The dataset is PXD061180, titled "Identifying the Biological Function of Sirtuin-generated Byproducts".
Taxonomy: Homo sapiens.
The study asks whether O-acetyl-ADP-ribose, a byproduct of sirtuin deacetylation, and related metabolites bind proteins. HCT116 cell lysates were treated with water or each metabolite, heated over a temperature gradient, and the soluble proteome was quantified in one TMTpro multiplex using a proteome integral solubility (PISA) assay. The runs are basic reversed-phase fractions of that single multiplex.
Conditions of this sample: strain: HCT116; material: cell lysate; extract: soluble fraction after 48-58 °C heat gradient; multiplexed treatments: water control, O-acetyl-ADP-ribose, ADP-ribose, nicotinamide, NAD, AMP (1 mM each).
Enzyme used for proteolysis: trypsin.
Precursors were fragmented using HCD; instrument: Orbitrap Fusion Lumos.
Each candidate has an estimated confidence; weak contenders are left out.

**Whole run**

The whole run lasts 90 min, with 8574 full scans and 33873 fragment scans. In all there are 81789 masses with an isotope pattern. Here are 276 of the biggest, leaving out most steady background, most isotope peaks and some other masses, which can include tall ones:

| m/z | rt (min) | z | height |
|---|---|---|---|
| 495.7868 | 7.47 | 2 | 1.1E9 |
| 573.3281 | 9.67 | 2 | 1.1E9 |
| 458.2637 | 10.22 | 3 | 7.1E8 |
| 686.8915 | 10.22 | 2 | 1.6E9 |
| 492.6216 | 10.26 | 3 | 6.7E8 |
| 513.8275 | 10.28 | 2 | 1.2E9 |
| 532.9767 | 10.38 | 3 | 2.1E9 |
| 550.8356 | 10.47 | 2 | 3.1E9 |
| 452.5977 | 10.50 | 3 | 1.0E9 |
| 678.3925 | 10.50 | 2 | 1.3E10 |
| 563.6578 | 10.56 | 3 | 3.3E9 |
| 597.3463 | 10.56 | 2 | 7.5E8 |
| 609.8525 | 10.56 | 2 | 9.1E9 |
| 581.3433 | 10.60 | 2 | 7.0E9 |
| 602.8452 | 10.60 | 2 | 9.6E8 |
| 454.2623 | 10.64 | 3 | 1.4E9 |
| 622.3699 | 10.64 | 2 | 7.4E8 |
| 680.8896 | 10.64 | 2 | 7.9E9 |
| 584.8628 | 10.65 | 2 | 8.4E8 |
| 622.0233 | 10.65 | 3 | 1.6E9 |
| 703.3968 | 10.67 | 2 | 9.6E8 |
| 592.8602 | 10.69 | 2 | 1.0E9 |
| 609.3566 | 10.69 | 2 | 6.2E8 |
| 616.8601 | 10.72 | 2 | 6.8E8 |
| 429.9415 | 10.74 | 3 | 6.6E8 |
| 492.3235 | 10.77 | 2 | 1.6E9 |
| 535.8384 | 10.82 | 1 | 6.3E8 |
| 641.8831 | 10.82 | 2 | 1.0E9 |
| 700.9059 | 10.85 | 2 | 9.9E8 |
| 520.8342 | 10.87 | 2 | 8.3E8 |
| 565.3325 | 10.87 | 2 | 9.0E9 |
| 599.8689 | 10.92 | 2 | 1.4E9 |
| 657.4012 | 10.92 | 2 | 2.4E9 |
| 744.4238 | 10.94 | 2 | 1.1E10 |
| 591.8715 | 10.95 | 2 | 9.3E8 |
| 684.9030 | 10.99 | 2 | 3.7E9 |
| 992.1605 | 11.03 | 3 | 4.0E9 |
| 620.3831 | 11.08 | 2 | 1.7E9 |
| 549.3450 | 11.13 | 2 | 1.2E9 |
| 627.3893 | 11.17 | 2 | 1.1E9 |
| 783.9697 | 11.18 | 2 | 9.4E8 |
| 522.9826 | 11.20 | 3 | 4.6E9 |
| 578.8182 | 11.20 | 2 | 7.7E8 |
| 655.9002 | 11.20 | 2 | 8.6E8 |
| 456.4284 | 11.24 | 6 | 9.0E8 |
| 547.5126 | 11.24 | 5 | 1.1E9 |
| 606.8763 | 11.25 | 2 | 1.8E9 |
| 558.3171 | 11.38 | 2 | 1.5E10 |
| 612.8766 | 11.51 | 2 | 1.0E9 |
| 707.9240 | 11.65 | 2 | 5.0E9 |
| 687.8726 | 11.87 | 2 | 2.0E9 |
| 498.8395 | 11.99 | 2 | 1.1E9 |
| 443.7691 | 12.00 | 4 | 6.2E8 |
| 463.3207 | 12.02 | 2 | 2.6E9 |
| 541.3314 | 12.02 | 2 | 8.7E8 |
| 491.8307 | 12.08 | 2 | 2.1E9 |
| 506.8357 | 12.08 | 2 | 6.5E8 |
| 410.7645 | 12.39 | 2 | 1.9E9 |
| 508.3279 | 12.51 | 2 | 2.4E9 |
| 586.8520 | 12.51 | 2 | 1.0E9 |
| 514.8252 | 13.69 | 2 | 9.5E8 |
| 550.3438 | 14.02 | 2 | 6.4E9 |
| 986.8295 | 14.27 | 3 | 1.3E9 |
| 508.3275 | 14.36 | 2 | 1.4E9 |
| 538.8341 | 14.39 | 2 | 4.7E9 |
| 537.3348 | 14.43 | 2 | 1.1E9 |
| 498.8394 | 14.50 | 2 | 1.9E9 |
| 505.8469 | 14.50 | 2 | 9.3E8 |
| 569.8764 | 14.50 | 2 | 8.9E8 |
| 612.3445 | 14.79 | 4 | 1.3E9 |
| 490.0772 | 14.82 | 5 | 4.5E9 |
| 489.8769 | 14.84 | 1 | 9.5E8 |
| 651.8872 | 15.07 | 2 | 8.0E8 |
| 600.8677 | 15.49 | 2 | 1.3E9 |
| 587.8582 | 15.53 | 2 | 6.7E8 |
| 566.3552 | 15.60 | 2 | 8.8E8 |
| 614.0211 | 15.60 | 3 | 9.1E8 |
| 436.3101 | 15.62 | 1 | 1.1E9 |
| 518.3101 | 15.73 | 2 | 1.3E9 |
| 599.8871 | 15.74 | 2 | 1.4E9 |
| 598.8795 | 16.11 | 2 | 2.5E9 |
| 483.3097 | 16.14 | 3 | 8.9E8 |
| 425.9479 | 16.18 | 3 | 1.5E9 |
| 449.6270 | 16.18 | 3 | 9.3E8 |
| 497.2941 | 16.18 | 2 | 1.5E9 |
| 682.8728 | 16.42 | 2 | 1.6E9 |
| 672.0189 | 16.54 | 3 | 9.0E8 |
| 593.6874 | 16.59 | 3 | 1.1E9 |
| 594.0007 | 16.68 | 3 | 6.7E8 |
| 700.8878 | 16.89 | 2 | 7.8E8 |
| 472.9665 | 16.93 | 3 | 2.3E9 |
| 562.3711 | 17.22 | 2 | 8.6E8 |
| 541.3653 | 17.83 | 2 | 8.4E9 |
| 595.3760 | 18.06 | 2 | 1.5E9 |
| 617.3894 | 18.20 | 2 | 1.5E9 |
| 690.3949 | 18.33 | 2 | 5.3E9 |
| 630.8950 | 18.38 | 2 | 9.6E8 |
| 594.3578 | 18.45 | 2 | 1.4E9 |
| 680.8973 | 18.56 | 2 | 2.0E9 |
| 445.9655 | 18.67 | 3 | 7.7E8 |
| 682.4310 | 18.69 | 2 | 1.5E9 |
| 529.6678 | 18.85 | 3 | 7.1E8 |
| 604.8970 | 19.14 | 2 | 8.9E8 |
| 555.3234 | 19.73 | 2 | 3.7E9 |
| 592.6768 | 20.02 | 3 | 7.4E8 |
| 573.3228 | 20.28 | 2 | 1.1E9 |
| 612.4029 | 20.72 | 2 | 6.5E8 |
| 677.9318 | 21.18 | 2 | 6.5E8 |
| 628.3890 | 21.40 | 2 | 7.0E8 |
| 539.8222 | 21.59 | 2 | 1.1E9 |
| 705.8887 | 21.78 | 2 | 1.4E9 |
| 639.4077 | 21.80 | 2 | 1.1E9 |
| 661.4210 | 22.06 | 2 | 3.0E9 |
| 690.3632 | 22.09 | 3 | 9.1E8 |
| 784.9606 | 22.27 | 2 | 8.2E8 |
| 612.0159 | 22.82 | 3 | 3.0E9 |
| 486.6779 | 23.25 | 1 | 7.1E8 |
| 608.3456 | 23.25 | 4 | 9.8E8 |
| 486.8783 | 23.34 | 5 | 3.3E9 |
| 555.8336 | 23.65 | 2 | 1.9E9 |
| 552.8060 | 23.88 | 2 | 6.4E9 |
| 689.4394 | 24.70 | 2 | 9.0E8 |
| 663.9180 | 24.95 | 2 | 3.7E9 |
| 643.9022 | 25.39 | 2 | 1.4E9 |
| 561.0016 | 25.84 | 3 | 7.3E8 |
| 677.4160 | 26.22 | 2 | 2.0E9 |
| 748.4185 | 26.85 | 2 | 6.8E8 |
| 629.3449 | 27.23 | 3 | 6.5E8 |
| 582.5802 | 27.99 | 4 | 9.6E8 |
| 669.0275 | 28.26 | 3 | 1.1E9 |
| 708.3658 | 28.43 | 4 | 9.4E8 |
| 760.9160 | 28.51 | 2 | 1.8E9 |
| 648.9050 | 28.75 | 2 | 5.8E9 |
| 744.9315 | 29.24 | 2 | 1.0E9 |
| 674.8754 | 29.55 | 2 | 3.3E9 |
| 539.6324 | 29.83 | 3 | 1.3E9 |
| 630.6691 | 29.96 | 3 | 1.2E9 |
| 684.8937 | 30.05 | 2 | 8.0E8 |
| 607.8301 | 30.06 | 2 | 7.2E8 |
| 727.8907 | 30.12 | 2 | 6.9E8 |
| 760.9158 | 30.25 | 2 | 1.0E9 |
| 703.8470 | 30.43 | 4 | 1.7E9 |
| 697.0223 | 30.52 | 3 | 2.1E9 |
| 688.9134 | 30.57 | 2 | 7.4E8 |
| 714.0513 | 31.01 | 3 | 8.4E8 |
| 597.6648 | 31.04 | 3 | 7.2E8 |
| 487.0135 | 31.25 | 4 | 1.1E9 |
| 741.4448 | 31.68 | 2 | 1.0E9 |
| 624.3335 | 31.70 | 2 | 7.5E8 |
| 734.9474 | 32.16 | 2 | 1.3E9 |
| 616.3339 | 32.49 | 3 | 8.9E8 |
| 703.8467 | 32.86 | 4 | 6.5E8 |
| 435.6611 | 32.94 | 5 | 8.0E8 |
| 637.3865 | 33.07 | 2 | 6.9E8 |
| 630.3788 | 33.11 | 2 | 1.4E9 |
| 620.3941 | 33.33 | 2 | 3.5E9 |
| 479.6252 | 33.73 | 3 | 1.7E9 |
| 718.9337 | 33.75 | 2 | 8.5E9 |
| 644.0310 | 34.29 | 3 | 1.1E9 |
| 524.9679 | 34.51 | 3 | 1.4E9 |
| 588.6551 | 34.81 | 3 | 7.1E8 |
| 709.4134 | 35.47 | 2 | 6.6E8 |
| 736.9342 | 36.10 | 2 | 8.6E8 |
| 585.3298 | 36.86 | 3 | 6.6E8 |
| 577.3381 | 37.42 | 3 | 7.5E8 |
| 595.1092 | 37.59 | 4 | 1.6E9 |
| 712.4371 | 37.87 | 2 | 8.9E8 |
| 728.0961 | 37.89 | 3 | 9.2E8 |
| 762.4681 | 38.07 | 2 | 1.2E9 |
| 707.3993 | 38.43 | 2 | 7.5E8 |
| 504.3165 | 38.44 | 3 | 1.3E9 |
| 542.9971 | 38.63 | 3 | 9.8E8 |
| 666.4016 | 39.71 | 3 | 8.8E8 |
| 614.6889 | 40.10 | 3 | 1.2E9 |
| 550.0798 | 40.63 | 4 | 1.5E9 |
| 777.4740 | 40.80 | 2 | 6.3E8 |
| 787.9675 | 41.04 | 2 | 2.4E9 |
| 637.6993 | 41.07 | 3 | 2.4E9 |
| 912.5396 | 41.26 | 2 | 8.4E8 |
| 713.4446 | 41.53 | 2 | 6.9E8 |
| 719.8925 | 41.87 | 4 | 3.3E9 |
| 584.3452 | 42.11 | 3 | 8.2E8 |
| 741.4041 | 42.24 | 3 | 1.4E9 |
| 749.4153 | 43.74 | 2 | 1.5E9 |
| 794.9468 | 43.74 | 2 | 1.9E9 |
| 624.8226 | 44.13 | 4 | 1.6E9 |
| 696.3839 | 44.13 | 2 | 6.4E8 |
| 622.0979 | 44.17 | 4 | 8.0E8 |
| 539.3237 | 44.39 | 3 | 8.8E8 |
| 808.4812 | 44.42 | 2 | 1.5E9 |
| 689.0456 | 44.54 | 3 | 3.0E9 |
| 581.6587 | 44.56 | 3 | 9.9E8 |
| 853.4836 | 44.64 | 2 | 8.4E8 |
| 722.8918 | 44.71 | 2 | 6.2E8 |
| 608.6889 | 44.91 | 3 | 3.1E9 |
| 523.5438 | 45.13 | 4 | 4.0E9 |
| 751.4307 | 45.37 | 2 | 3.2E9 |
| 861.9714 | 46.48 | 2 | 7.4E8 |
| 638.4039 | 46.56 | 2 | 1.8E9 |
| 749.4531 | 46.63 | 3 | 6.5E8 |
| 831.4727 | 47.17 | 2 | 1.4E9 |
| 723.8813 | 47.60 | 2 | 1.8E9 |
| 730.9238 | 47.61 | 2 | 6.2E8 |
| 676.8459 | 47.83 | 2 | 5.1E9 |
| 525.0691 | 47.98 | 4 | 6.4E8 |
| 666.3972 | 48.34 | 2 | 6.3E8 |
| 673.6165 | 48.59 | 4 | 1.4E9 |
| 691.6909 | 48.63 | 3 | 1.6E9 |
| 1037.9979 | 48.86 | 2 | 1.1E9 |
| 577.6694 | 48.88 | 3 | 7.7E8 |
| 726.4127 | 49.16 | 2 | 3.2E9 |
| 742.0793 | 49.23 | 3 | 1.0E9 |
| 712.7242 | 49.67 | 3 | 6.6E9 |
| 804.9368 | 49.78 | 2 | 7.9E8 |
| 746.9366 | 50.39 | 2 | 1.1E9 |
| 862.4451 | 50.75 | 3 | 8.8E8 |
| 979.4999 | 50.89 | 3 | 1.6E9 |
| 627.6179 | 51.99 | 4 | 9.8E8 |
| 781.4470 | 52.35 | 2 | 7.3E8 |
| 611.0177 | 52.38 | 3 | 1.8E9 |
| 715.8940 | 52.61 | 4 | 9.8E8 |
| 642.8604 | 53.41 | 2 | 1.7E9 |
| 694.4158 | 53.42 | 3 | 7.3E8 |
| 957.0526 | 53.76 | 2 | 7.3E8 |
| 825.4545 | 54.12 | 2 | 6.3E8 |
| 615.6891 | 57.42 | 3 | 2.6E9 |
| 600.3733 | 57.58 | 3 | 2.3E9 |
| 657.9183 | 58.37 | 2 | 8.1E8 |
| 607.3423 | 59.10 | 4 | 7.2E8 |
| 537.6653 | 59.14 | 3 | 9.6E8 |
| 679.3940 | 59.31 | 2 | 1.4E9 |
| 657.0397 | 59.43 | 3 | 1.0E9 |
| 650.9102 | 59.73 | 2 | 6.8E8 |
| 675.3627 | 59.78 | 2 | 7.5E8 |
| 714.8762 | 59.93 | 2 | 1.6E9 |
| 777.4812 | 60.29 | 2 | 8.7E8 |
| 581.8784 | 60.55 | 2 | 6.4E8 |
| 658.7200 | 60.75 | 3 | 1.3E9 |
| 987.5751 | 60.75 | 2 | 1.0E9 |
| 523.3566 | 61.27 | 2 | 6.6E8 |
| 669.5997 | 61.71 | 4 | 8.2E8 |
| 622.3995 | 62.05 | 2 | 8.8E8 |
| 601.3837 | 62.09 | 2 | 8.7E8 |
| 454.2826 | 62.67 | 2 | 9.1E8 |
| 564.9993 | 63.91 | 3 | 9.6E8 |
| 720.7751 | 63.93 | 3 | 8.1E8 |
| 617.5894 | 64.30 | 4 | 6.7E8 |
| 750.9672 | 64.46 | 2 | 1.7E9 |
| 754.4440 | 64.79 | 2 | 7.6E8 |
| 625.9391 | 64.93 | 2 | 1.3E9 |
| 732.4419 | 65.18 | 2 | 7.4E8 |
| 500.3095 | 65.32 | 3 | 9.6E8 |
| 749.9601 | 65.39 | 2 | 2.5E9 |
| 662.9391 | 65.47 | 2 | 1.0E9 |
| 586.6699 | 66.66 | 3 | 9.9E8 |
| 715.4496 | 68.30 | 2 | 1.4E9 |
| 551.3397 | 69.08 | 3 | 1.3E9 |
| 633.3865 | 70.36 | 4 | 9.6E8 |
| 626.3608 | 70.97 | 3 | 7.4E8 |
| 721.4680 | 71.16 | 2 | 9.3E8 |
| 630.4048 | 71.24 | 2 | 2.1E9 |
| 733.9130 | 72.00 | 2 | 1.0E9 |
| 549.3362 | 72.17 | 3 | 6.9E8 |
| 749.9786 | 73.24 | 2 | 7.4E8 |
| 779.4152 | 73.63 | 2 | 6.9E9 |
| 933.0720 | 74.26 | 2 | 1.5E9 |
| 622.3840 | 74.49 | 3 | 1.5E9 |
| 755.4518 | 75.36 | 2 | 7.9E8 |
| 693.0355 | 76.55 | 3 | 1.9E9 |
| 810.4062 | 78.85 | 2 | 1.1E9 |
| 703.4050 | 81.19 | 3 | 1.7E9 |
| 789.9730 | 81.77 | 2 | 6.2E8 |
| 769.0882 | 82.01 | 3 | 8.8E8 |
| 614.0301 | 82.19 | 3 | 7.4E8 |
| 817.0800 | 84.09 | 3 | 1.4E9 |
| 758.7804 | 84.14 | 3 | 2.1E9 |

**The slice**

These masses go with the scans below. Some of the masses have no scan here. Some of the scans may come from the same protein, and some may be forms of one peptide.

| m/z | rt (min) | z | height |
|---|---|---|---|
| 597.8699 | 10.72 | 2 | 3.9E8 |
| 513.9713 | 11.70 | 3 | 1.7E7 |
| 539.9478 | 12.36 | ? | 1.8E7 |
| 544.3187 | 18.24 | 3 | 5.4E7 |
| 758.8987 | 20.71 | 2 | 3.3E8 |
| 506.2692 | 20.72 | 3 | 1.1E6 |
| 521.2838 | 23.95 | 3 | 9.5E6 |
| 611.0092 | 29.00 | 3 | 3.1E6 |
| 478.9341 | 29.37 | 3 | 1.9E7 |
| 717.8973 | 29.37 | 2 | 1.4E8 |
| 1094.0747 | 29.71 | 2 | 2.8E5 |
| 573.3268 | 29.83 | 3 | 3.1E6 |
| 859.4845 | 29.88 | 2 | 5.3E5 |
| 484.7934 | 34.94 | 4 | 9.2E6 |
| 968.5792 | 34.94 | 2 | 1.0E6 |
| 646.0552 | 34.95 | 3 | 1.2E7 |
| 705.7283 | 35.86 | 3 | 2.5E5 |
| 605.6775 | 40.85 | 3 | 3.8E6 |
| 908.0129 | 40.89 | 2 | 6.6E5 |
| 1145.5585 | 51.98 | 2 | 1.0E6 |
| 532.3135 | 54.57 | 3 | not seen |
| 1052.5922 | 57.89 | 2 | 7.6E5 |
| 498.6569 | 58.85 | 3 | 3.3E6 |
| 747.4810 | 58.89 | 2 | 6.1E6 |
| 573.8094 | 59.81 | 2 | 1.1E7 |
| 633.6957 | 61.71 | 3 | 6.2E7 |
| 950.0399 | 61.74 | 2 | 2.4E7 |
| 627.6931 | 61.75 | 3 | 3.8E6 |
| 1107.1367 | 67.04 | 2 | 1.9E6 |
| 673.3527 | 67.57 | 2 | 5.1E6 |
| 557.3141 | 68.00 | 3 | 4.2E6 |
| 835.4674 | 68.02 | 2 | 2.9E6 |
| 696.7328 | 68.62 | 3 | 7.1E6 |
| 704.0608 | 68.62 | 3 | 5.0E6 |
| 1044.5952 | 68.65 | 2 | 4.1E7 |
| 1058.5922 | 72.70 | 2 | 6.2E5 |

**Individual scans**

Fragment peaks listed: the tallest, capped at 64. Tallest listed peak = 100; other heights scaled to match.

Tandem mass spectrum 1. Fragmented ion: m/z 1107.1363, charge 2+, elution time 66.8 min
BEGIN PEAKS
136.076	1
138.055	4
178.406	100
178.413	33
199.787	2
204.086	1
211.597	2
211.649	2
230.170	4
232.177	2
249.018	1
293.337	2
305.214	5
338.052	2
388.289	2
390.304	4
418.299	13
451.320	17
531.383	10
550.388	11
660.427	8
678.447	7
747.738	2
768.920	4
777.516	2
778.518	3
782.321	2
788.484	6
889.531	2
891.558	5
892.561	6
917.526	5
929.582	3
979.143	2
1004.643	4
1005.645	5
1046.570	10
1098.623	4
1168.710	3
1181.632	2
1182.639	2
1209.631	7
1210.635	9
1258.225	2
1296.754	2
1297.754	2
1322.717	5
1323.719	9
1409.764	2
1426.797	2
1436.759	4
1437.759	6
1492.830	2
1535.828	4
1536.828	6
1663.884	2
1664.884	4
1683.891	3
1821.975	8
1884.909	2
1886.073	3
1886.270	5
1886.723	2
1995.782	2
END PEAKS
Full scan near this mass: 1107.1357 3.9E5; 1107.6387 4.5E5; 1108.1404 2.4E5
Fragment ions:
immonium Y	136.076
whole tag	305.214
a1	390.304
b1	418.299
y1	451.320
b2	531.383
y2	550.388
b3	660.427
y3	678.447
y10-NH3 2+	768.920
y4	777.516
b4	788.484
a5	889.531
y5	891.558
b5	917.526
y6	1004.643
y6 13C	1005.645
b6	1046.570
precursor-NH3 2+	1098.623
a7	1181.632
a7 13C	1182.639
b7	1209.631
b7 13C	1210.635
y8	1296.754
y8 13C	1297.754
b8	1322.717
b9	1436.759
b9 13C	1437.759
b10	1535.828
y10-NH3	1536.828
b11	1663.884
y11-H2O	1664.884
Candidates, best first: {"(tmtpro)-LIEQEEYLNVQVK(tmtpro)": "confident"}

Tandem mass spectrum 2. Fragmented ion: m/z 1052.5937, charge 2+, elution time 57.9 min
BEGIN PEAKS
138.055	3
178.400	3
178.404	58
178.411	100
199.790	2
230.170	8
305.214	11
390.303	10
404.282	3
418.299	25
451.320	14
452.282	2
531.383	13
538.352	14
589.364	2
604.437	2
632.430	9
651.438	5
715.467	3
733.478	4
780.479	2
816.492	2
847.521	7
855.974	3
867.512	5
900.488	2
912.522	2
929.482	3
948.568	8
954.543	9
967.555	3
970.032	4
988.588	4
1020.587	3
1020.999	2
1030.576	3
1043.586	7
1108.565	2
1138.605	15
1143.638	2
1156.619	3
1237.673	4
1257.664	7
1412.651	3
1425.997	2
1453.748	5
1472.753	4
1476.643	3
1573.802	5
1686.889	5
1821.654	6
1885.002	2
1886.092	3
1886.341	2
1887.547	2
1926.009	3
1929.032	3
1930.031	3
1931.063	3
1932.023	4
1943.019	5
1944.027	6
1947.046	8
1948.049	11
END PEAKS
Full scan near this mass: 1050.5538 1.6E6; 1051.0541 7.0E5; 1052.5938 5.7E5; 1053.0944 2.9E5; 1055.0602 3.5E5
Fragment ions:
whole tag	305.214
a1	390.303
b1	418.299
y1	451.320
b2	531.383
y2	538.352
a3	604.437
b3	632.430
y3	651.438
b4-H2O	715.467
b4	733.478
y4	780.479
b5	847.521
y5	867.512
b6	948.568
y6	954.543
precursor-H2O 2+	1043.586
y7-H2O	1138.605
y7	1156.619
b8	1237.673
y8	1257.664
b10	1453.748
y10	1472.753
y11	1573.802
y12	1686.889
Candidates, best first: {"(tmtpro)-ILTTNTW(ox)SSELSK(tmtpro)": "fairly confident"}

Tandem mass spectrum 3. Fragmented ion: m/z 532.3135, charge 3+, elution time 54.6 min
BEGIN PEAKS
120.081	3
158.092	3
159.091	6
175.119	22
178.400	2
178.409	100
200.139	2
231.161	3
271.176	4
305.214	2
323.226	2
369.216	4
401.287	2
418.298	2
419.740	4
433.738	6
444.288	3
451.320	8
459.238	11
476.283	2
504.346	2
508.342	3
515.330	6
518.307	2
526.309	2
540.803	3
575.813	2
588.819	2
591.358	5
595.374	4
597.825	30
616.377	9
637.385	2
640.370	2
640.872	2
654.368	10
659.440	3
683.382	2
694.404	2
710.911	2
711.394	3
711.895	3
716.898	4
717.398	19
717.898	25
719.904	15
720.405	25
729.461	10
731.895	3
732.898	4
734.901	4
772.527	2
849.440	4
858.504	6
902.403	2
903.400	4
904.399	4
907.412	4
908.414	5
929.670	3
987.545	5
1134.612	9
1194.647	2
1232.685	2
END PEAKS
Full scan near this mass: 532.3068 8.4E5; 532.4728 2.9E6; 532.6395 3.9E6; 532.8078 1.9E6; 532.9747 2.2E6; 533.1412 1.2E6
Fragment ions:
immonium F	120.081
y1-NH3	158.092
y1	175.119
b1 2+	231.161
y2-NH3	271.176
whole tag	305.214
b3 2+	369.216
y3	401.287
b4 2+	433.738
y4	515.330
precursor-H2O 3+	526.309
b6 2+	540.803
b7-H2O 2+	588.819
b2-NH3	591.358
b7 2+	597.825
y5	616.377
b8 2+	654.368
b9 2+	710.911
b3-NH3	720.405
y6	729.461
b4-NH3	849.440
y7	858.504
y8	987.545
y9	1134.612
b7	1194.647
Candidates, best first: {"(tmtpro)-RFEELTNLIR": "confident"}

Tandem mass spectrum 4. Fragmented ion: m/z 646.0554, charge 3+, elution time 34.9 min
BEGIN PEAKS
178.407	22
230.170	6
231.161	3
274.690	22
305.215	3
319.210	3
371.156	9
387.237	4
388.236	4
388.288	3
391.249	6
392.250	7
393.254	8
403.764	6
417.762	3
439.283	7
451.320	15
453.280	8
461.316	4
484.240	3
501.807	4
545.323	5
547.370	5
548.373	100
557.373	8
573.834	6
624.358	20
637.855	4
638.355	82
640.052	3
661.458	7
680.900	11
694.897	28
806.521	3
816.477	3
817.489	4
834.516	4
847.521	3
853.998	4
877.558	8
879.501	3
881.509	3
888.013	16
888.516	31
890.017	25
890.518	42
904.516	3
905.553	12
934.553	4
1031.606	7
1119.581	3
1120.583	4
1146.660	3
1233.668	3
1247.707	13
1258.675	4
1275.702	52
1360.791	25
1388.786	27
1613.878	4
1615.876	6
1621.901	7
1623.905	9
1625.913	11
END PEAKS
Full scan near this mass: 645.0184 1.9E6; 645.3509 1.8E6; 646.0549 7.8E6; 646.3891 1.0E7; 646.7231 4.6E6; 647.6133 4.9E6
Fragment ions:
b1 2+	231.161
y2 2+	274.690
whole tag	305.215
int. PSGE	371.156
y4-NH3 2+	387.237
b4 2+	417.762
y1	451.320
b5 2+	453.280
b1	461.316
int. PSGEI	484.240
b6 2+	501.807
b7 2+	545.323
y2	548.373
b2-NH3	557.373
b8 2+	573.834
y9-H2O 2+	624.358
b9 2+	638.355
precursor-H2O 3+	640.052
y3	661.458
b10 2+	694.897
a4	806.521
b4-NH3	817.489
b4	834.516
y5	847.521
a5	877.558
b5	905.553
y6	934.553
y7	1031.606
b8	1146.660
y9-H2O	1247.707
b9-NH3	1258.675
b9	1275.702
a10	1360.791
b10	1388.786
Candidates, best first: {"(tmtpro)-RIPYAPSGEIPK(tmtpro)": "confident"}

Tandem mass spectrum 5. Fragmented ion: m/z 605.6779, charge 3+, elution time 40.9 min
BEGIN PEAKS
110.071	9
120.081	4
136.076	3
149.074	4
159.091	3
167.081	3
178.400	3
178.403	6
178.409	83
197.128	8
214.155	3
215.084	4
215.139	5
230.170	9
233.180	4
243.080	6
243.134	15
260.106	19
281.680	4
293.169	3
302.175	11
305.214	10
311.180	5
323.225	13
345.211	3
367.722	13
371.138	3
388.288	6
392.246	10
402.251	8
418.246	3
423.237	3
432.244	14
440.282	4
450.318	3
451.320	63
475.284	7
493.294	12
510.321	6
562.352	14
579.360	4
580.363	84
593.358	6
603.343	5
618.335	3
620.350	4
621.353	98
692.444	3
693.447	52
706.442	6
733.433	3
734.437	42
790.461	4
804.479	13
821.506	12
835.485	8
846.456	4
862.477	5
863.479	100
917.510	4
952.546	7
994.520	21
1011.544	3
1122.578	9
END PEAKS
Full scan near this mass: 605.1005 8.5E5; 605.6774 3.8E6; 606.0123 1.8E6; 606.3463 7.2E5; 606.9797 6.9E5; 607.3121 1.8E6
Fragment ions:
int. LE-CO	215.139
int. LE	243.134
int. MQ	260.106
y2-H2O 2+	281.680
whole tag	305.214
b1	392.246
y4-H2O 2+	402.251
y1	451.320
b2-H2O	475.284
b2	493.294
y2-H2O	562.352
y2	580.363
a3	593.358
b3-H2O	603.343
b3	621.353
y3	693.447
a4	706.442
b4	734.437
y4-NH3	804.479
y4	821.506
a5	835.485
b5-NH3	846.456
b5	863.479
y5	952.546
b6	994.520
b7	1122.578
Candidates, best first: {"(tmtpro)-STQLEMQLEK(tmtpro)": "confident"}

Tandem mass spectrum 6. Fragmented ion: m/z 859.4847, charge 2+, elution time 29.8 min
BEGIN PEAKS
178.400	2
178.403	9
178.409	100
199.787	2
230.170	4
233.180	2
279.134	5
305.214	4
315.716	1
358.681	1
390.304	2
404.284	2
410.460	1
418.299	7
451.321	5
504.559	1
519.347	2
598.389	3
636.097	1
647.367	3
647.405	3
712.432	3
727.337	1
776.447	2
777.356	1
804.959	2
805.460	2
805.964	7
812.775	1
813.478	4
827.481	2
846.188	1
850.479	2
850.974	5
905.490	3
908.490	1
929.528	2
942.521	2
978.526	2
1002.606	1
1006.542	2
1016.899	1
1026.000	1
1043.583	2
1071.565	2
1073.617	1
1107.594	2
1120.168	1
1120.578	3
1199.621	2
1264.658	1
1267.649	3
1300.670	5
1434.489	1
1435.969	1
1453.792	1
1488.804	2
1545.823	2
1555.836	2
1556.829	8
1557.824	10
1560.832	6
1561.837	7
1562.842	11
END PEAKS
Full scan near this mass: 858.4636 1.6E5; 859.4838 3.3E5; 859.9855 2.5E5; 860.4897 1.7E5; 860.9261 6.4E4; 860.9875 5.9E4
Fragment ions:
whole tag	305.214
a1	390.304
b1	418.299
y1	451.321
b2	519.347
y2	598.389
b3	647.405
y3	712.432
b4	776.447
y4	813.478
precursor-H2O 2+	850.479
precursor-NH3 2+	850.974
b5	905.490
y5	942.521
b6	1006.542
y6	1071.565
b7	1120.578
y7	1199.621
b8	1267.649
y8	1300.670
Candidates, best first: {"(tmtpro)-LTQEETNFK(tmtpro)": "confident"}

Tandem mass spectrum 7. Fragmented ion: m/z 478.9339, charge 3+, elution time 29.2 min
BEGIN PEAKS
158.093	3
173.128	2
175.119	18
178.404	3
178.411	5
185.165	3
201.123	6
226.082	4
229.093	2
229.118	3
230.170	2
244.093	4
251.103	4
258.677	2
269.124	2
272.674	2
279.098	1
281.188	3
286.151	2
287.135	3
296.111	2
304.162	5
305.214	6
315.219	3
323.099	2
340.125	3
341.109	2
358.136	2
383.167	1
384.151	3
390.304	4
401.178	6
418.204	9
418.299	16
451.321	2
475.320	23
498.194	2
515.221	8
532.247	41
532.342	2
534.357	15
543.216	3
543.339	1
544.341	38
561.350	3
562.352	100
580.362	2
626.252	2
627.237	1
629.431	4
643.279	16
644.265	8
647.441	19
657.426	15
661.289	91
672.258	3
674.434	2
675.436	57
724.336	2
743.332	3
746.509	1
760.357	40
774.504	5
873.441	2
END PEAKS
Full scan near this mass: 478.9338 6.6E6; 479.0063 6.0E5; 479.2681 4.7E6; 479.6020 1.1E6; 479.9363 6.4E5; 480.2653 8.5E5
Fragment ions:
y1-NH3	158.093
int. SL-CO	173.128
y1	175.119
int. SL	201.123
int. EN-H2O	226.082
int. NN	229.093
int. VE	229.118
int. EN	244.093
y2-H2O	286.151
y2-NH3	287.135
y2	304.162
whole tag	305.214
int. ENN-H2O	340.125
int. ENN	358.136
a1	390.304
y3-NH3	401.178
y3	418.204
b1	418.299
b2	475.320
y4-NH3	515.221
y4	532.247
a3	534.357
b3-H2O	544.341
b3	562.352
y5-H2O	643.279
y5-NH3	644.265
a4	647.441
b4-H2O	657.426
y5	661.289
b4	675.436
y6-NH3	743.332
a5	746.509
y6	760.357
b5	774.504
y7	873.441
Candidates, best first: {"(tmtpro)-LGSLVENNER": "confident"}

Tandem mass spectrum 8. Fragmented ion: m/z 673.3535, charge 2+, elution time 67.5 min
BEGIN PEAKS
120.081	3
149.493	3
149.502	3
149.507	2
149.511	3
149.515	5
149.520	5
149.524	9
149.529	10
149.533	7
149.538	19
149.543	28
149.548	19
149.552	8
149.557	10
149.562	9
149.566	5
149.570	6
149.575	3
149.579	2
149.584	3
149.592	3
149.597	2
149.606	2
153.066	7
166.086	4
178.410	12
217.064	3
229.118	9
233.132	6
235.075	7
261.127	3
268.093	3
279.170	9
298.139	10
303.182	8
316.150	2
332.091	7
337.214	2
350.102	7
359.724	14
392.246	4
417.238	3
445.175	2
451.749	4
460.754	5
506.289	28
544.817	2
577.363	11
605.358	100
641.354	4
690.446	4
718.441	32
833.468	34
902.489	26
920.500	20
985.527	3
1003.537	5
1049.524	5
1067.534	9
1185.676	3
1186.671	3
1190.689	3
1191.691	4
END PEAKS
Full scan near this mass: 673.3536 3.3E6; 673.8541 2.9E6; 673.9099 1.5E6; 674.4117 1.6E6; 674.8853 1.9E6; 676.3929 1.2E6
Fragment ions:
immonium F	120.081
y1	166.086
int. SM(ox)-H2O	217.064
int. ID	229.118
int. M(ox)L-CO	233.132
int. SM(ox)	235.075
int. M(ox)L	261.127
y2	279.170
int. IDS-H2O	298.139
int. IDS	316.150
int. DSM(ox)-H2O	332.091
int. DSM(ox)	350.102
b1	392.246
b2	506.289
a3	577.363
b3	605.358
precursor-CH4SO 2+	641.354
a4	690.446
b4	718.441
b5	833.468
b6-H2O	902.489
b6	920.500
b7-CH4SO	1003.537
b7-H2O	1049.524
b7	1067.534
Candidates, best first: {"(tmtpro)-SNVIDSM(ox)LF": "confident"}

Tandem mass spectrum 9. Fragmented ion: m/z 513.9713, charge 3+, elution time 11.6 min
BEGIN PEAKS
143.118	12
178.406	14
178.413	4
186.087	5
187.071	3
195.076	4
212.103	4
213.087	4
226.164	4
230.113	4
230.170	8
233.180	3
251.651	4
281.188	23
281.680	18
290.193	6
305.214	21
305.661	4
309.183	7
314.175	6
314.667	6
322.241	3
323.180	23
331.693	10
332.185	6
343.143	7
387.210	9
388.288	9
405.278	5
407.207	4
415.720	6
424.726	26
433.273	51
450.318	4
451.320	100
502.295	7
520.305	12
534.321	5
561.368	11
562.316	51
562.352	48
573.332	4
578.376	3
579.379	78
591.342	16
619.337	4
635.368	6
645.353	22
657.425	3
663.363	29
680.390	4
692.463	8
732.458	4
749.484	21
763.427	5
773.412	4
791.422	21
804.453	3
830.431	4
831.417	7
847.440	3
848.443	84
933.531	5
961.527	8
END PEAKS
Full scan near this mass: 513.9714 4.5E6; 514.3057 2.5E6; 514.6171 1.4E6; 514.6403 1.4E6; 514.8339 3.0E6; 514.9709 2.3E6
Fragment ions:
int. QG	186.087
int. TQ-H2O	212.103
y1 2+	226.164
int. TQ	230.113
y2-NH3 2+	281.680
y2 2+	290.193
whole tag	305.214
a1	405.278
b1	433.273
y1	451.320
a2	534.321
y2-H2O	561.368
b2	562.316
y2-NH3	562.352
y2	579.379
a3	635.368
b3-H2O	645.353
b3	663.363
y3	692.463
y4-NH3	732.458
y4	749.484
a4	763.427
b4-H2O	773.412
b4	791.422
b5-H2O	830.431
b5-NH3	831.417
b5	848.443
a6	933.531
b6	961.527
Candidates, best first: {"(tmtpro)-QETQGLQK(tmtpro)": "confident"}

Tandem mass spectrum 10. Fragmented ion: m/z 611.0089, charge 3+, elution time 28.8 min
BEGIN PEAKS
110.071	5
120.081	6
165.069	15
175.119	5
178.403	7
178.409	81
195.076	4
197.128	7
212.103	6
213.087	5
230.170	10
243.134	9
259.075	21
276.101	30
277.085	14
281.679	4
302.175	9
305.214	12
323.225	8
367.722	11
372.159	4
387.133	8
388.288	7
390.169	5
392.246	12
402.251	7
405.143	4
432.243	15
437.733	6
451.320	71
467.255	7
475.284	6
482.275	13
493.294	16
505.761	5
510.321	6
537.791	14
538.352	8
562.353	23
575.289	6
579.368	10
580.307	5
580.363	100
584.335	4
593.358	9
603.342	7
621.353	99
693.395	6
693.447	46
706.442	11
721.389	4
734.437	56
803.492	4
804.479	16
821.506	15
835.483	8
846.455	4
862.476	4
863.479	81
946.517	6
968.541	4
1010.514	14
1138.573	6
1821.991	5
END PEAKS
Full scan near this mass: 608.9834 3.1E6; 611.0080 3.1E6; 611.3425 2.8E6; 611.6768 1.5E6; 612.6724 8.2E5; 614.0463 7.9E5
Compared with scan 5, this peptide measures about 15.99 Da heavier. Recurring here: that scan's b2, b3, b4, b5, y1, y2, y3 and y4. Moved by the same mass: that scan's b6 to 1010.514, b7 to 1138.573, y5 to 968.541.
Fragment ions:
int. LE	243.134
int. EM(ox)-H2O	259.075
int. M(ox)Q	276.101
int. EM(ox)	277.085
y2-H2O 2+	281.679
whole tag	305.214
int. LEM(ox)-H2O	372.159
int. EM(ox)Q-H2O	387.133
int. LEM(ox)	390.169
b1	392.246
y4-H2O 2+	402.251
int. EM(ox)Q	405.143
y1	451.320
b2-H2O	475.284
b2	493.294
y2-H2O	562.353
y2	580.363
a3	593.358
b3-H2O	603.342
b3	621.353
y3	693.447
a4	706.442
b4	734.437
y4-H2O	803.492
y4-NH3	804.479
y4	821.506
a5	835.483
b5-NH3	846.455
b5	863.479
b6-CH4SO	946.517
y5	968.541
b6	1010.514
b7	1138.573
Candidates, best first: {"(tmtpro)-STQLEM(ox)QLEK(tmtpro)": "confident"}

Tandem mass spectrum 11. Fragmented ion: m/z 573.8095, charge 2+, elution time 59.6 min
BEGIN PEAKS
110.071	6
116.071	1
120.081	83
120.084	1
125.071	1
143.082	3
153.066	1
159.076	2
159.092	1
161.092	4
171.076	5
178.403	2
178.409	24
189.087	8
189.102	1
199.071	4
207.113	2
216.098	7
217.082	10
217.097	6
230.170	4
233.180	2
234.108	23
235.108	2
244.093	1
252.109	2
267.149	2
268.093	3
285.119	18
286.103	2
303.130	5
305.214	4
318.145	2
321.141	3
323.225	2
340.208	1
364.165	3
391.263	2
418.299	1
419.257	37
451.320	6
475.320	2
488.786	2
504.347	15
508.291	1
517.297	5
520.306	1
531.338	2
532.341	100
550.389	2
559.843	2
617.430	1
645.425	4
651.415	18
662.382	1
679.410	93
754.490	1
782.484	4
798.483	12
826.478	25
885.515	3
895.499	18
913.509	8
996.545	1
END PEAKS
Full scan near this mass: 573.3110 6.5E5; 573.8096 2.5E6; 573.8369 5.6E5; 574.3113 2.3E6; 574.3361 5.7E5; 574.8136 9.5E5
Fragment ions:
immonium F	120.081
int. ST-CO	161.092
int. ST-H2O	171.076
int. ST	189.087
int. FS-CO	207.113
y2-H2O	216.098
y2-NH3	217.082
int. FS-H2O	217.097
y2	234.108
int. FS	235.108
y3-H2O	303.130
whole tag	305.214
y3	321.141
a1	391.263
b1	419.257
a2	504.347
b2	532.341
a3	651.415
b3-NH3	662.382
b3	679.410
a4	798.483
b4	826.478
a5	885.515
b5-H2O	895.499
b5	913.509
b6-H2O	996.545
Candidates, best first: {"(tmtpro)-NLFFSTN": "fairly confident"}

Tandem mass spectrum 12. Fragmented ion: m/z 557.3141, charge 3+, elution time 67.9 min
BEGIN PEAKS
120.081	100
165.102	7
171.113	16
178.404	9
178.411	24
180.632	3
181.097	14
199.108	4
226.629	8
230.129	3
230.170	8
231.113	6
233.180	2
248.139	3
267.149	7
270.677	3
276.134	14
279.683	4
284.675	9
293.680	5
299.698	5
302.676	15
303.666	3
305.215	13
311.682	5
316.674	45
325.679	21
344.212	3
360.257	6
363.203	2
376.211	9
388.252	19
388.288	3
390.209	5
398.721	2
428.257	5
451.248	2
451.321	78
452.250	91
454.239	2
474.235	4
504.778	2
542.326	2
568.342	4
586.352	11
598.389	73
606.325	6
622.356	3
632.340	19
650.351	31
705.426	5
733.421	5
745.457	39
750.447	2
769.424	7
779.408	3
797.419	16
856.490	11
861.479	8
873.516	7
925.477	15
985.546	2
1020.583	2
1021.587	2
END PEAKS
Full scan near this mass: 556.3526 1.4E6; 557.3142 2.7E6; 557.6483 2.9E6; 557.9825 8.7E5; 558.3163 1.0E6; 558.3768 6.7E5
Fragment ions:
immonium F	120.081
int. PT-CO	171.113
int. PT-H2O	181.097
int. PT	199.108
int. FQ-CO	248.139
int. FQ	276.134
y2 2+	299.698
whole tag	305.215
y1	451.321
b1	452.250
int. PTFQ	474.235
b3-CH4SO	586.352
y2	598.389
a3	622.356
b3-H2O	632.340
b3	650.351
b4-CH4SO	733.421
y3	745.457
a4	769.424
b4-H2O	779.408
b4	797.419
y4-NH3	856.490
b5-CH4SO	861.479
y4	873.516
b5	925.477
y5	1020.583
y5 13C	1021.587
Candidates, best first: {"(tmtpro)-M(ox)PTFQFFK(tmtpro)": "confident"}

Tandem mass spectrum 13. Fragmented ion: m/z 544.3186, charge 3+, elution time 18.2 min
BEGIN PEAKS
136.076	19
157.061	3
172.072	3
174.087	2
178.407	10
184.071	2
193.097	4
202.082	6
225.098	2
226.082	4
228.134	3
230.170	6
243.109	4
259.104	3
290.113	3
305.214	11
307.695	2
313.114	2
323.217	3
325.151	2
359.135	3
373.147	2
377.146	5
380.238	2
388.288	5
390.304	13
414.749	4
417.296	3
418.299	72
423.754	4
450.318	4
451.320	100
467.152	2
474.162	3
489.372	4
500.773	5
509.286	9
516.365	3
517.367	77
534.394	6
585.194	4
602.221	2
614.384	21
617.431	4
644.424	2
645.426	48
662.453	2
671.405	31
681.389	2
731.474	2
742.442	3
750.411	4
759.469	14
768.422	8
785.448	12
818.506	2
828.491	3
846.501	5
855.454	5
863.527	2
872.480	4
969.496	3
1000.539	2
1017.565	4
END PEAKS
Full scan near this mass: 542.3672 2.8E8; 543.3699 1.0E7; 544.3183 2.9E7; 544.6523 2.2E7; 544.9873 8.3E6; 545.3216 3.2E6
Fragment ions:
immonium Y	136.076
int. NG	172.072
int. NS-CO	174.087
int. NS-H2O	184.071
int. NS	202.082
int. VQ	228.134
int. QN	243.109
int. SNG	259.104
whole tag	305.214
y2 2+	307.695
int. NSNG	373.147
a1	390.304
b1	418.299
y1	451.320
a2	489.372
b2	517.367
y2	614.384
a3	617.431
b3	645.426
y3	671.405
a4	731.474
b4-NH3	742.442
b4	759.469
y4-NH3	768.422
y4	785.448
a5	818.506
b5-H2O	828.491
b5	846.501
y5-NH3	855.454
y5	872.480
y6-NH3	969.496
b7-NH3	1000.539
b7	1017.565
Candidates, best first: {"(tmtpro)-IVQNSNGYK(tmtpro)": "confident"}

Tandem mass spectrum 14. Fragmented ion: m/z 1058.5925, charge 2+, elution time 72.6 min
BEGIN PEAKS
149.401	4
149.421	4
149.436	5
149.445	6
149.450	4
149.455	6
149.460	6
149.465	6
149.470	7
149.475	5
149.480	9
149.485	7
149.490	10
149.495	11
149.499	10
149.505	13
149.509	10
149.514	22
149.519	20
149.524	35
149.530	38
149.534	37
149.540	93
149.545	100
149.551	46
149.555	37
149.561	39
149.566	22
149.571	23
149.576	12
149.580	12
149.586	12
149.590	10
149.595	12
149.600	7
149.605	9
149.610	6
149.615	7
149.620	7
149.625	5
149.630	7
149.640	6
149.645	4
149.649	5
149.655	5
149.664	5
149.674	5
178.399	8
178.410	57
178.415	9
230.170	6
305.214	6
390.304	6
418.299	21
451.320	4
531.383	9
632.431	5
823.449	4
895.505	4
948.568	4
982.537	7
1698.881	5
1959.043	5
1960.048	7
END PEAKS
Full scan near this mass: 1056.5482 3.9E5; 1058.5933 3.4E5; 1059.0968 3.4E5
Fragment ions:
whole tag	305.214
a1	390.304
b1	418.299
y1	451.320
b2	531.383
b3	632.431
y5	895.505
b6	948.568
y6	982.537
y12	1698.881
Candidates, best first: {"(tmtpro)-ILTTNTWSSELS(fo)K(tmtpro)": "doubtful", "(tmtpro)-ILTTNTWSS(fo)ELSK(tmtpro)": "doubtful"}
The fragments leave the site open.

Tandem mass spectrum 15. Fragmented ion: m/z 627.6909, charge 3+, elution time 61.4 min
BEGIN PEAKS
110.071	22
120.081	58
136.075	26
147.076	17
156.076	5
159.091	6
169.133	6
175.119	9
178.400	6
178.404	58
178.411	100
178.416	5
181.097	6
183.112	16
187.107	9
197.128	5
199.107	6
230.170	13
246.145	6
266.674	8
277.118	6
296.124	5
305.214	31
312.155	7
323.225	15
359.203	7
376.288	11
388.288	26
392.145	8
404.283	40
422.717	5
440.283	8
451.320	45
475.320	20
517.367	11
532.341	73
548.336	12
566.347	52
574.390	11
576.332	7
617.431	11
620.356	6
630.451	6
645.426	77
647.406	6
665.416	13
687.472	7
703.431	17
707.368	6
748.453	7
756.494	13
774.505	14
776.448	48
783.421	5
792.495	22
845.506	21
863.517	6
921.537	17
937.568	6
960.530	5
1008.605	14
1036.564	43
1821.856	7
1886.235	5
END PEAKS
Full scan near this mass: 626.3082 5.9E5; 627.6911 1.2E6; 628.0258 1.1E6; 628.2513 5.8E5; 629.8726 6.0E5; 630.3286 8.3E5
Fragment ions:
immonium F	120.081
int. PT(-h2o)	181.097
int. T(-h2o)V	183.112
int. FE	277.118
int. DPT(-h2o)	296.124
whole tag	305.214
a1	376.288
int. FED	392.145
b1	404.283
y1	451.320
b2	532.341
y2-H2O	548.336
y2	566.347
a3	617.431
b3	645.426
y3-H2O	647.406
y3	665.416
y4	748.453
b4	792.495
y5	845.506
b5	921.537
y6	960.530
b6	1036.564
Candidates, best first: {"(tmtpro)-VQLFEDPT(-h2o)VDK(tmtpro)": "fairly confident"}

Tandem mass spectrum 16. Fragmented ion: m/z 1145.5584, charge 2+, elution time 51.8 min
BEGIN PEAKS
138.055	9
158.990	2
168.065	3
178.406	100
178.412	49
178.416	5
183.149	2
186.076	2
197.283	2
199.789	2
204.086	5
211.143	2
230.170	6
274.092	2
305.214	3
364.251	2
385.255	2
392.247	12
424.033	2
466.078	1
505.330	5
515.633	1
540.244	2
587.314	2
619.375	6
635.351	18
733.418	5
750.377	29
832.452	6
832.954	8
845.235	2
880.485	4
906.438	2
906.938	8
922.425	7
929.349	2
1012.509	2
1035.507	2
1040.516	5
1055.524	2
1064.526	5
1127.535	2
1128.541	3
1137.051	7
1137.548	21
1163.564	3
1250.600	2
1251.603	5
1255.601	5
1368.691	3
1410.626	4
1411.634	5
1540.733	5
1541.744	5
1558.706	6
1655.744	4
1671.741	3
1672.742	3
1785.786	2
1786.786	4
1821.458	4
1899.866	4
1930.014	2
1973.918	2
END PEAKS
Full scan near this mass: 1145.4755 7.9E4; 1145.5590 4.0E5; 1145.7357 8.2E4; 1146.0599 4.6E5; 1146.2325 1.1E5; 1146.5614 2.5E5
Fragment ions:
whole tag	305.214
a1	364.251
b1	392.247
b2	505.330
b3	619.375
y5	635.351
b4	733.418
y6	750.377
b5	880.485
b13 2+	906.438
y8	922.425
y9	1035.507
b6	1040.516
b7	1127.535
b7 13C	1128.541
precursor-NH3 2+	1137.051
y10	1163.564
y11	1250.600
b8	1255.601
b9	1368.691
y12	1410.626
y12 13C	1411.634
b11	1540.733
b11 13C	1541.744
b12	1655.744
y14	1671.741
y14 13C	1672.742
y15	1785.786
y15 13C	1786.786
Candidates, best first: {"(tmtpro)-SLNNFC(cam)SQIGDDRPISY": "confident"}

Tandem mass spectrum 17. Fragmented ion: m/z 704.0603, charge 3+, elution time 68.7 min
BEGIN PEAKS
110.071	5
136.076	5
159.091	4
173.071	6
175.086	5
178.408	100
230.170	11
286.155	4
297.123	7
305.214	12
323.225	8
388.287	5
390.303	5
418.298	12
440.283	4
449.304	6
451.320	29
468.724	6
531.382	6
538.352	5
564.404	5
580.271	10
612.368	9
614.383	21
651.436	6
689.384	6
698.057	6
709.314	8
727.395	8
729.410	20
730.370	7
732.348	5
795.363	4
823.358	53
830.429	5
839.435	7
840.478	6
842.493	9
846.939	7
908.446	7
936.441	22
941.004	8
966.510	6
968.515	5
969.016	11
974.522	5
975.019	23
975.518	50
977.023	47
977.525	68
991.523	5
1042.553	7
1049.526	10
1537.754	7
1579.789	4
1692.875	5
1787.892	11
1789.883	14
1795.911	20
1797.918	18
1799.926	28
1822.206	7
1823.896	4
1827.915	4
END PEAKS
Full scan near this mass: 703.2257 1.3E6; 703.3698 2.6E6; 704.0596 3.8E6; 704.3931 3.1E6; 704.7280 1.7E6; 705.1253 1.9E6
Fragment ions:
immonium W	159.091
whole tag	305.214
a1	390.303
b1	418.298
y1	451.320
b2	531.382
y2	538.352
y3	651.436
precursor-H2O 3+	698.057
y12 2+	846.939
y11	1579.789
y12	1692.875
Candidates, best first: {"(tmtpro)-ILTTNTWSSELSK(tmtpro) + a sodium ion in place of a proton (+21.982 Da) (site open)": "tentative"}

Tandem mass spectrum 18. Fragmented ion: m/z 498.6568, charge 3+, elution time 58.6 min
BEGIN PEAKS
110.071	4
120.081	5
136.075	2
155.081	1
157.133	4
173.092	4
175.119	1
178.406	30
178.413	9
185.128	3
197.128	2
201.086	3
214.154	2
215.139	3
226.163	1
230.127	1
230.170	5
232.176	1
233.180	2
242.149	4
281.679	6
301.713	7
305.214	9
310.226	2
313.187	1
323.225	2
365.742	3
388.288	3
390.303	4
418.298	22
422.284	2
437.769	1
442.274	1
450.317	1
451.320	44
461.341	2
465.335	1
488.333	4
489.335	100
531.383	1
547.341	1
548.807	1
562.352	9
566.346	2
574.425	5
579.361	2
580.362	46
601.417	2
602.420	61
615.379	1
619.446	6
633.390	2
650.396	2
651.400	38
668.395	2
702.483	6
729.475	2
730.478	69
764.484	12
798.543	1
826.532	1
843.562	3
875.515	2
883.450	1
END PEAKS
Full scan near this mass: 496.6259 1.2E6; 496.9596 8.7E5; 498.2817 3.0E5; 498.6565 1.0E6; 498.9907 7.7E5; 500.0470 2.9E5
Fragment ions:
int. AL-CO	157.133
int. AE-CO	173.092
int. AL	185.128
int. AE	201.086
int. LQ-CO	214.154
y1 2+	226.163
int. LQ	242.149
y2-H2O 2+	281.679
whole tag	305.214
int. ALQ	313.187
a1	390.303
b1	418.298
y5-H2O 2+	437.769
y1	451.320
a2	461.341
b2	489.335
y2-H2O	562.352
a3	574.425
y2	580.362
b3	602.420
y3-H2O	633.390
y3	651.400
a4	702.483
b4	730.478
y4	764.484
b5-NH3	826.532
b5	843.562
y5-NH3	875.515
Candidates, best first: {"(tmtpro)-LALQLAEK(tmtpro)": "confident"}

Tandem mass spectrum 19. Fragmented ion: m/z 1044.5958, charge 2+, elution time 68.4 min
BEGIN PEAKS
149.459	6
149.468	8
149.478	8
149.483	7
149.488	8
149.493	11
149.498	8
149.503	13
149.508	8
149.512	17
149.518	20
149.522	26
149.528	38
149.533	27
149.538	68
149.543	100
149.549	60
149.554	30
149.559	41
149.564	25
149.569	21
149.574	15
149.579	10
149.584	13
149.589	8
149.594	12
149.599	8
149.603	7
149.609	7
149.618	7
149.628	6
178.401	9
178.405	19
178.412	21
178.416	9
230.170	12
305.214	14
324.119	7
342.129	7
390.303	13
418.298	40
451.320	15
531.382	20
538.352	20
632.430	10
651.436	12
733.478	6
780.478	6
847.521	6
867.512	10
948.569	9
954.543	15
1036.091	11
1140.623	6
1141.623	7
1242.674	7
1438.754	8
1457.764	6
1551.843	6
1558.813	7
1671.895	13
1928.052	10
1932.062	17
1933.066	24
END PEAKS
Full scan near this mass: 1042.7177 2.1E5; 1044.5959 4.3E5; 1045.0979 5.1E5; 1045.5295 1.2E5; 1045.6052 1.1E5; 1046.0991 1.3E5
Compared with scan 2, the neutral mass is about 16.00 Da lighter. Recurring here: that scan's b5, b6, y1, y2, y3, y4, y5 and y6. Moved by the same mass: that scan's y7 to 1140.623.
Fragment ions:
whole tag	305.214
a1	390.303
b1	418.298
y1	451.320
b2	531.382
y2	538.352
b3	632.430
y3	651.436
b4	733.478
y4	780.478
b5	847.521
y5	867.512
b6	948.569
y6	954.543
precursor-NH3 2+	1036.091
y7	1140.623
y7 13C	1141.623
y10-H2O	1438.754
Candidates, best first: {"(tmtpro)-ILTTNTWSSELSK(tmtpro)": "confident"}

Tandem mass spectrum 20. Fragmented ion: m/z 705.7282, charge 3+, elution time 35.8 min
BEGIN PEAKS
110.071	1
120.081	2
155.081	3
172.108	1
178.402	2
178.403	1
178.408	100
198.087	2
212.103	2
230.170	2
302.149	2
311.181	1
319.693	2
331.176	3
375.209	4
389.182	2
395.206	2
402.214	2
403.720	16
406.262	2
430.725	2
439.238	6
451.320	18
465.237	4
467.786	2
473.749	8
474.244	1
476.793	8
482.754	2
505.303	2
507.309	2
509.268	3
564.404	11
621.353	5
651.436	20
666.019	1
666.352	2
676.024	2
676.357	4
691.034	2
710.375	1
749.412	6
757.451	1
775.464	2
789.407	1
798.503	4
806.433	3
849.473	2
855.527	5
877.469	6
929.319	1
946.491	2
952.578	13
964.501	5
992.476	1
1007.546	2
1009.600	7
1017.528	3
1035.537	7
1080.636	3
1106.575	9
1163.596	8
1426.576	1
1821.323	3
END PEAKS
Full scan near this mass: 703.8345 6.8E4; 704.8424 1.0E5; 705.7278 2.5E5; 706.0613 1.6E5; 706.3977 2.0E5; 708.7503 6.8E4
Fragment ions: no ion series assigned
Candidates, best first: unassigned

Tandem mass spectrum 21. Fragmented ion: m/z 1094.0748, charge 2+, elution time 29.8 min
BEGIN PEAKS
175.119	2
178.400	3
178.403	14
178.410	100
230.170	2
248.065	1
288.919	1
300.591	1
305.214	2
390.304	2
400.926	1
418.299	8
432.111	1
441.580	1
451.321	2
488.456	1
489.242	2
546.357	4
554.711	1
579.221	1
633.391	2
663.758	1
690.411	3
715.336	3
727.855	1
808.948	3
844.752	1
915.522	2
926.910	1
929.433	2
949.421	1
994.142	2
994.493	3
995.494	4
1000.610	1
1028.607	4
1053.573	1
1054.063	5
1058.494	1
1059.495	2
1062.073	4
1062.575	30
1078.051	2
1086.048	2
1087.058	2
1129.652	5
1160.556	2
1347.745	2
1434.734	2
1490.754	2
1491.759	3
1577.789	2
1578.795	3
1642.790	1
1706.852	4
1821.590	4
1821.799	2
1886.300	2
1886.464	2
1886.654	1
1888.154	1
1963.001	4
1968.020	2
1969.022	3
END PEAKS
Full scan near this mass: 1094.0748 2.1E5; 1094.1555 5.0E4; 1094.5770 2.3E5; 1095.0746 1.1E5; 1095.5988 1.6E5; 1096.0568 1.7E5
Fragment ions:
y1	175.119
whole tag	305.214
a1	390.304
b1	418.299
y4	489.242
b2	546.357
b3	633.391
b4	690.411
y6	715.336
b6	915.522
y9-CH4SO	994.493
y9-CH4SO 13C	995.494
a7	1000.610
b7	1028.607
y9	1058.494
precursor-CH4SO 2+	1062.073
b8	1129.652
y14-CH4SO	1490.754
y15-CH4SO	1577.789
y15-CH4SO 13C	1578.795
Candidates, best first: {"(tmtpro)-IQSGPQITPVM(ox)PENAER": "fairly confident"}

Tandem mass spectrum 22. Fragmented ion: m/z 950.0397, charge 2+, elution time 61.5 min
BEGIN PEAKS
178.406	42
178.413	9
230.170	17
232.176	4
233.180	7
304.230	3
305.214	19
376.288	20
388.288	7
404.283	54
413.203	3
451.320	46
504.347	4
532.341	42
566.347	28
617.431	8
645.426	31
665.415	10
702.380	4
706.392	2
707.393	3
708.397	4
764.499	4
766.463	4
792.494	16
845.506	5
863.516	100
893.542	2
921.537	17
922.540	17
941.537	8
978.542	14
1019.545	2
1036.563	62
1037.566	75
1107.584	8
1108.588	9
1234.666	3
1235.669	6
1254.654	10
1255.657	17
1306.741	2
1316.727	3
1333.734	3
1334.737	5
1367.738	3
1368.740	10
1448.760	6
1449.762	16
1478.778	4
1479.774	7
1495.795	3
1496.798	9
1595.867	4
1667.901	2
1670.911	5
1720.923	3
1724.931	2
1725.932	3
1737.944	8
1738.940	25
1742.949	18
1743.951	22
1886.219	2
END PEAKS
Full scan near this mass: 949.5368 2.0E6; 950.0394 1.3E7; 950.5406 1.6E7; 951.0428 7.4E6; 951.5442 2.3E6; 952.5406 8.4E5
Against scan 15, the neutral mass is about 18.01 Da heavier. Recurring here: scan 15's b2, b3, b4, b5, b6, y1, y2 and y3. Shifted by that mass: scan 15's y4 to 766.463, y5 to 863.516, y6 to 978.542.
Fragment ions:
whole tag	305.214
a1	376.288
b1	404.283
int. DPTV	413.203
y1	451.320
a2	504.347
b2	532.341
y2	566.347
a3	617.431
b3	645.426
y3	665.415
a4	764.499
y4	766.463
b4	792.494
y5-H2O	845.506
y5	863.516
a5	893.542
b5	921.537
b5 13C	922.540
y6	978.542
b6-NH3	1019.545
b6	1036.563
b6 13C	1037.566
y7	1107.584
y7 13C	1108.588
b8	1234.666
y8	1254.654
b9	1333.734
b9 13C	1334.737
y9	1367.738
b10	1448.760
y10-NH3	1478.778
y10-NH3 13C	1479.774
y10	1495.795
Candidates, best first: {"(tmtpro)-VQLFEDPTVDK(tmtpro)": "confident"}

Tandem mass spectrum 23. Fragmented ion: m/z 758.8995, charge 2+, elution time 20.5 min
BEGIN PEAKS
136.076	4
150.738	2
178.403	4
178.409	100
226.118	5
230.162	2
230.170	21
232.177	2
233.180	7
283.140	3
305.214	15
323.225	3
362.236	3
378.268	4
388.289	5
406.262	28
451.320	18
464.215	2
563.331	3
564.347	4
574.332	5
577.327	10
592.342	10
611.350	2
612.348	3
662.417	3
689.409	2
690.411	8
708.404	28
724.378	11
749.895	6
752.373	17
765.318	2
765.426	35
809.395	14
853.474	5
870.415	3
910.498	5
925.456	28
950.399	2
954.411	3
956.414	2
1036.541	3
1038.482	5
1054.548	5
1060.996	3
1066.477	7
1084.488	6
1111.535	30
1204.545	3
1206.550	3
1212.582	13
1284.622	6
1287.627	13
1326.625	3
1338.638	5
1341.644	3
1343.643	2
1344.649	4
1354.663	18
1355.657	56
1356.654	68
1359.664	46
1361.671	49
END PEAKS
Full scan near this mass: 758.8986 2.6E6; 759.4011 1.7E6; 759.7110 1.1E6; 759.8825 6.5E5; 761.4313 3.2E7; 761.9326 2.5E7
Fragment ions:
whole tag	305.214
a1	378.268
b1	406.262
y1	451.320
a2	564.347
b2-H2O	574.332
b2	592.342
y2	611.350
y3	708.404
a3	724.378
precursor-H2O 2+	749.895
b3	752.373
y4	765.426
b4	809.395
y5	925.456
a6	1038.482
b6	1066.477
y6	1111.535
Candidates, best first: {"(tmtpro)-TWC(cam)GPC(cam)K(tmtpro)": "confident"}

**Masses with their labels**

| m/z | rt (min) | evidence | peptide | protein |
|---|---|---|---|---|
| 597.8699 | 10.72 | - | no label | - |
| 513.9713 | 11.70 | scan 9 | (tmtpro)-QETQGLQK(tmtpro) | SMC4 |
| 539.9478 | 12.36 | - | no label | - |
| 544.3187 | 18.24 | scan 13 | (tmtpro)-IVQNSNGYK(tmtpro) | UGDH |
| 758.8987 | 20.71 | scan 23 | (tmtpro)-TWC(cam)GPC(cam)K(tmtpro) | TXN |
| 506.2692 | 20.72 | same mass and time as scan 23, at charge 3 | (tmtpro)-TWC(cam)GPC(cam)K(tmtpro) | TXN |
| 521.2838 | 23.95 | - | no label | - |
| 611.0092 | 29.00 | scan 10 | (tmtpro)-STQLEM(ox)QLEK(tmtpro) | MNAT1 |
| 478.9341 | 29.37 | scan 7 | (tmtpro)-LGSLVENNER | EIF3CL (or a close relative) |
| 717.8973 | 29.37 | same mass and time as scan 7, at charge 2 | (tmtpro)-LGSLVENNER | EIF3CL (or a close relative) |
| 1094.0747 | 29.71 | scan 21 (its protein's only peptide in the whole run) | (tmtpro)-IQSGPQITPVM(ox)PENAER | RESF1 (rests on one peptide) |
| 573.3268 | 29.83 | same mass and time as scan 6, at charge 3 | (tmtpro)-LTQEETNFK(tmtpro) | SMC4 |
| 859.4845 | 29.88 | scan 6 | (tmtpro)-LTQEETNFK(tmtpro) | SMC4 |
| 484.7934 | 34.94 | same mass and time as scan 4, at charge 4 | (tmtpro)-RIPYAPSGEIPK(tmtpro) | UGDH |
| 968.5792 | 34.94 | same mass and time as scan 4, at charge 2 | (tmtpro)-RIPYAPSGEIPK(tmtpro) | UGDH |
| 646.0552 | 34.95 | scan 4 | (tmtpro)-RIPYAPSGEIPK(tmtpro) | UGDH |
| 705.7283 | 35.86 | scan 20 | no label | - |
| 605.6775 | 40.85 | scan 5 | (tmtpro)-STQLEMQLEK(tmtpro) | MNAT1 |
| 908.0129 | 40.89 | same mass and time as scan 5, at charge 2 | (tmtpro)-STQLEMQLEK(tmtpro) | MNAT1 |
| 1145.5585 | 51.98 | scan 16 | (tmtpro)-SLNNFC(cam)SQIGDDRPISY | PRPF4 |
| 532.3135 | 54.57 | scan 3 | (tmtpro)-RFEELTNLIR | EIF3CL (or a close relative) |
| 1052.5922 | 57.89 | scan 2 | (tmtpro)-ILTTNTW(ox)SSELSK(tmtpro) | UGDH |
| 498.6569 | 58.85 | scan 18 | (tmtpro)-LALQLAEK(tmtpro) | EIF3CL (or a close relative) |
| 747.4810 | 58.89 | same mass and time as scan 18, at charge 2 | (tmtpro)-LALQLAEK(tmtpro) | EIF3CL (or a close relative) |
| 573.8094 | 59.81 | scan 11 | (tmtpro)-NLFFSTN | UGDH |
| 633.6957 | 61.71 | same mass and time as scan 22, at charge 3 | (tmtpro)-VQLFEDPTVDK(tmtpro) | MNAT1 |
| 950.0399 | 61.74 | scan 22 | (tmtpro)-VQLFEDPTVDK(tmtpro) | MNAT1 |
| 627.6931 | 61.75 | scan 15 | (tmtpro)-VQLFEDPT(-h2o)VDK(tmtpro) | MNAT1 |
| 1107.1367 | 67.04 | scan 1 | (tmtpro)-LIEQEEYLNVQVK(tmtpro) | SMC4 |
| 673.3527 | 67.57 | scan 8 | (tmtpro)-SNVIDSM(ox)LF | SMC4 |
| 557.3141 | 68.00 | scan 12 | (tmtpro)-M(ox)PTFQFFK(tmtpro) | TXN |
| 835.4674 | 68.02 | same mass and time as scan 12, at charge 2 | (tmtpro)-M(ox)PTFQFFK(tmtpro) | TXN |
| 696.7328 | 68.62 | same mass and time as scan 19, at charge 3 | (tmtpro)-ILTTNTWSSELSK(tmtpro) | UGDH |
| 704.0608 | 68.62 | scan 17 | (tmtpro)-ILTTNTWSSELSK(tmtpro) with a sodium ion in place of a proton (+21.982 Da) (unlocalised) (only a guess) | UGDH, if the peptide is right |
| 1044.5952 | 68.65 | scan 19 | (tmtpro)-ILTTNTWSSELSK(tmtpro) | UGDH |
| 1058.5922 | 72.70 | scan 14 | (tmtpro)-ILTTNTWSSELS(fo)K(tmtpro) (only a guess) | UGDH, if the peptide is right |

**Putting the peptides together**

- Scans 1, 6, 8 and 9: 4 peptides of Structural maintenance of chromosomes protein 4 (SMC4, Q9NTJ3). These scans cover residues 120-128, 469-476, 565-573 and 828-840 of its 1288 residues.
- Scans 2, 4, 11, 13 and 19: 4 peptides of UDP-glucose 6-dehydrogenase (UGDH, O60701). These scans cover residues 68-74, 116-124, 208-220 and 470-481 of its 494 residues. Scans 14 and 17 may belong here too.
- Scans 3, 7 and 18: 3 peptides of Eukaryotic translation initiation factor 3 subunit C-like protein (EIF3CL, B5ME19). These scans cover residues 56-65 and 856-873 of its 914 residues. Each could also come from a close relative.
- Scans 5, 10, 15 and 22: 2 peptides of CDK-activating kinase assembly factor MAT1 (MNAT1, P51948). These scans cover residues 60-70 and 205-214 of its 309 residues.
- Scans 12 and 23: 2 peptides of Thioredoxin (TXN, P10599). These scans cover residues 30-36 and 74-81 of its 105 residues.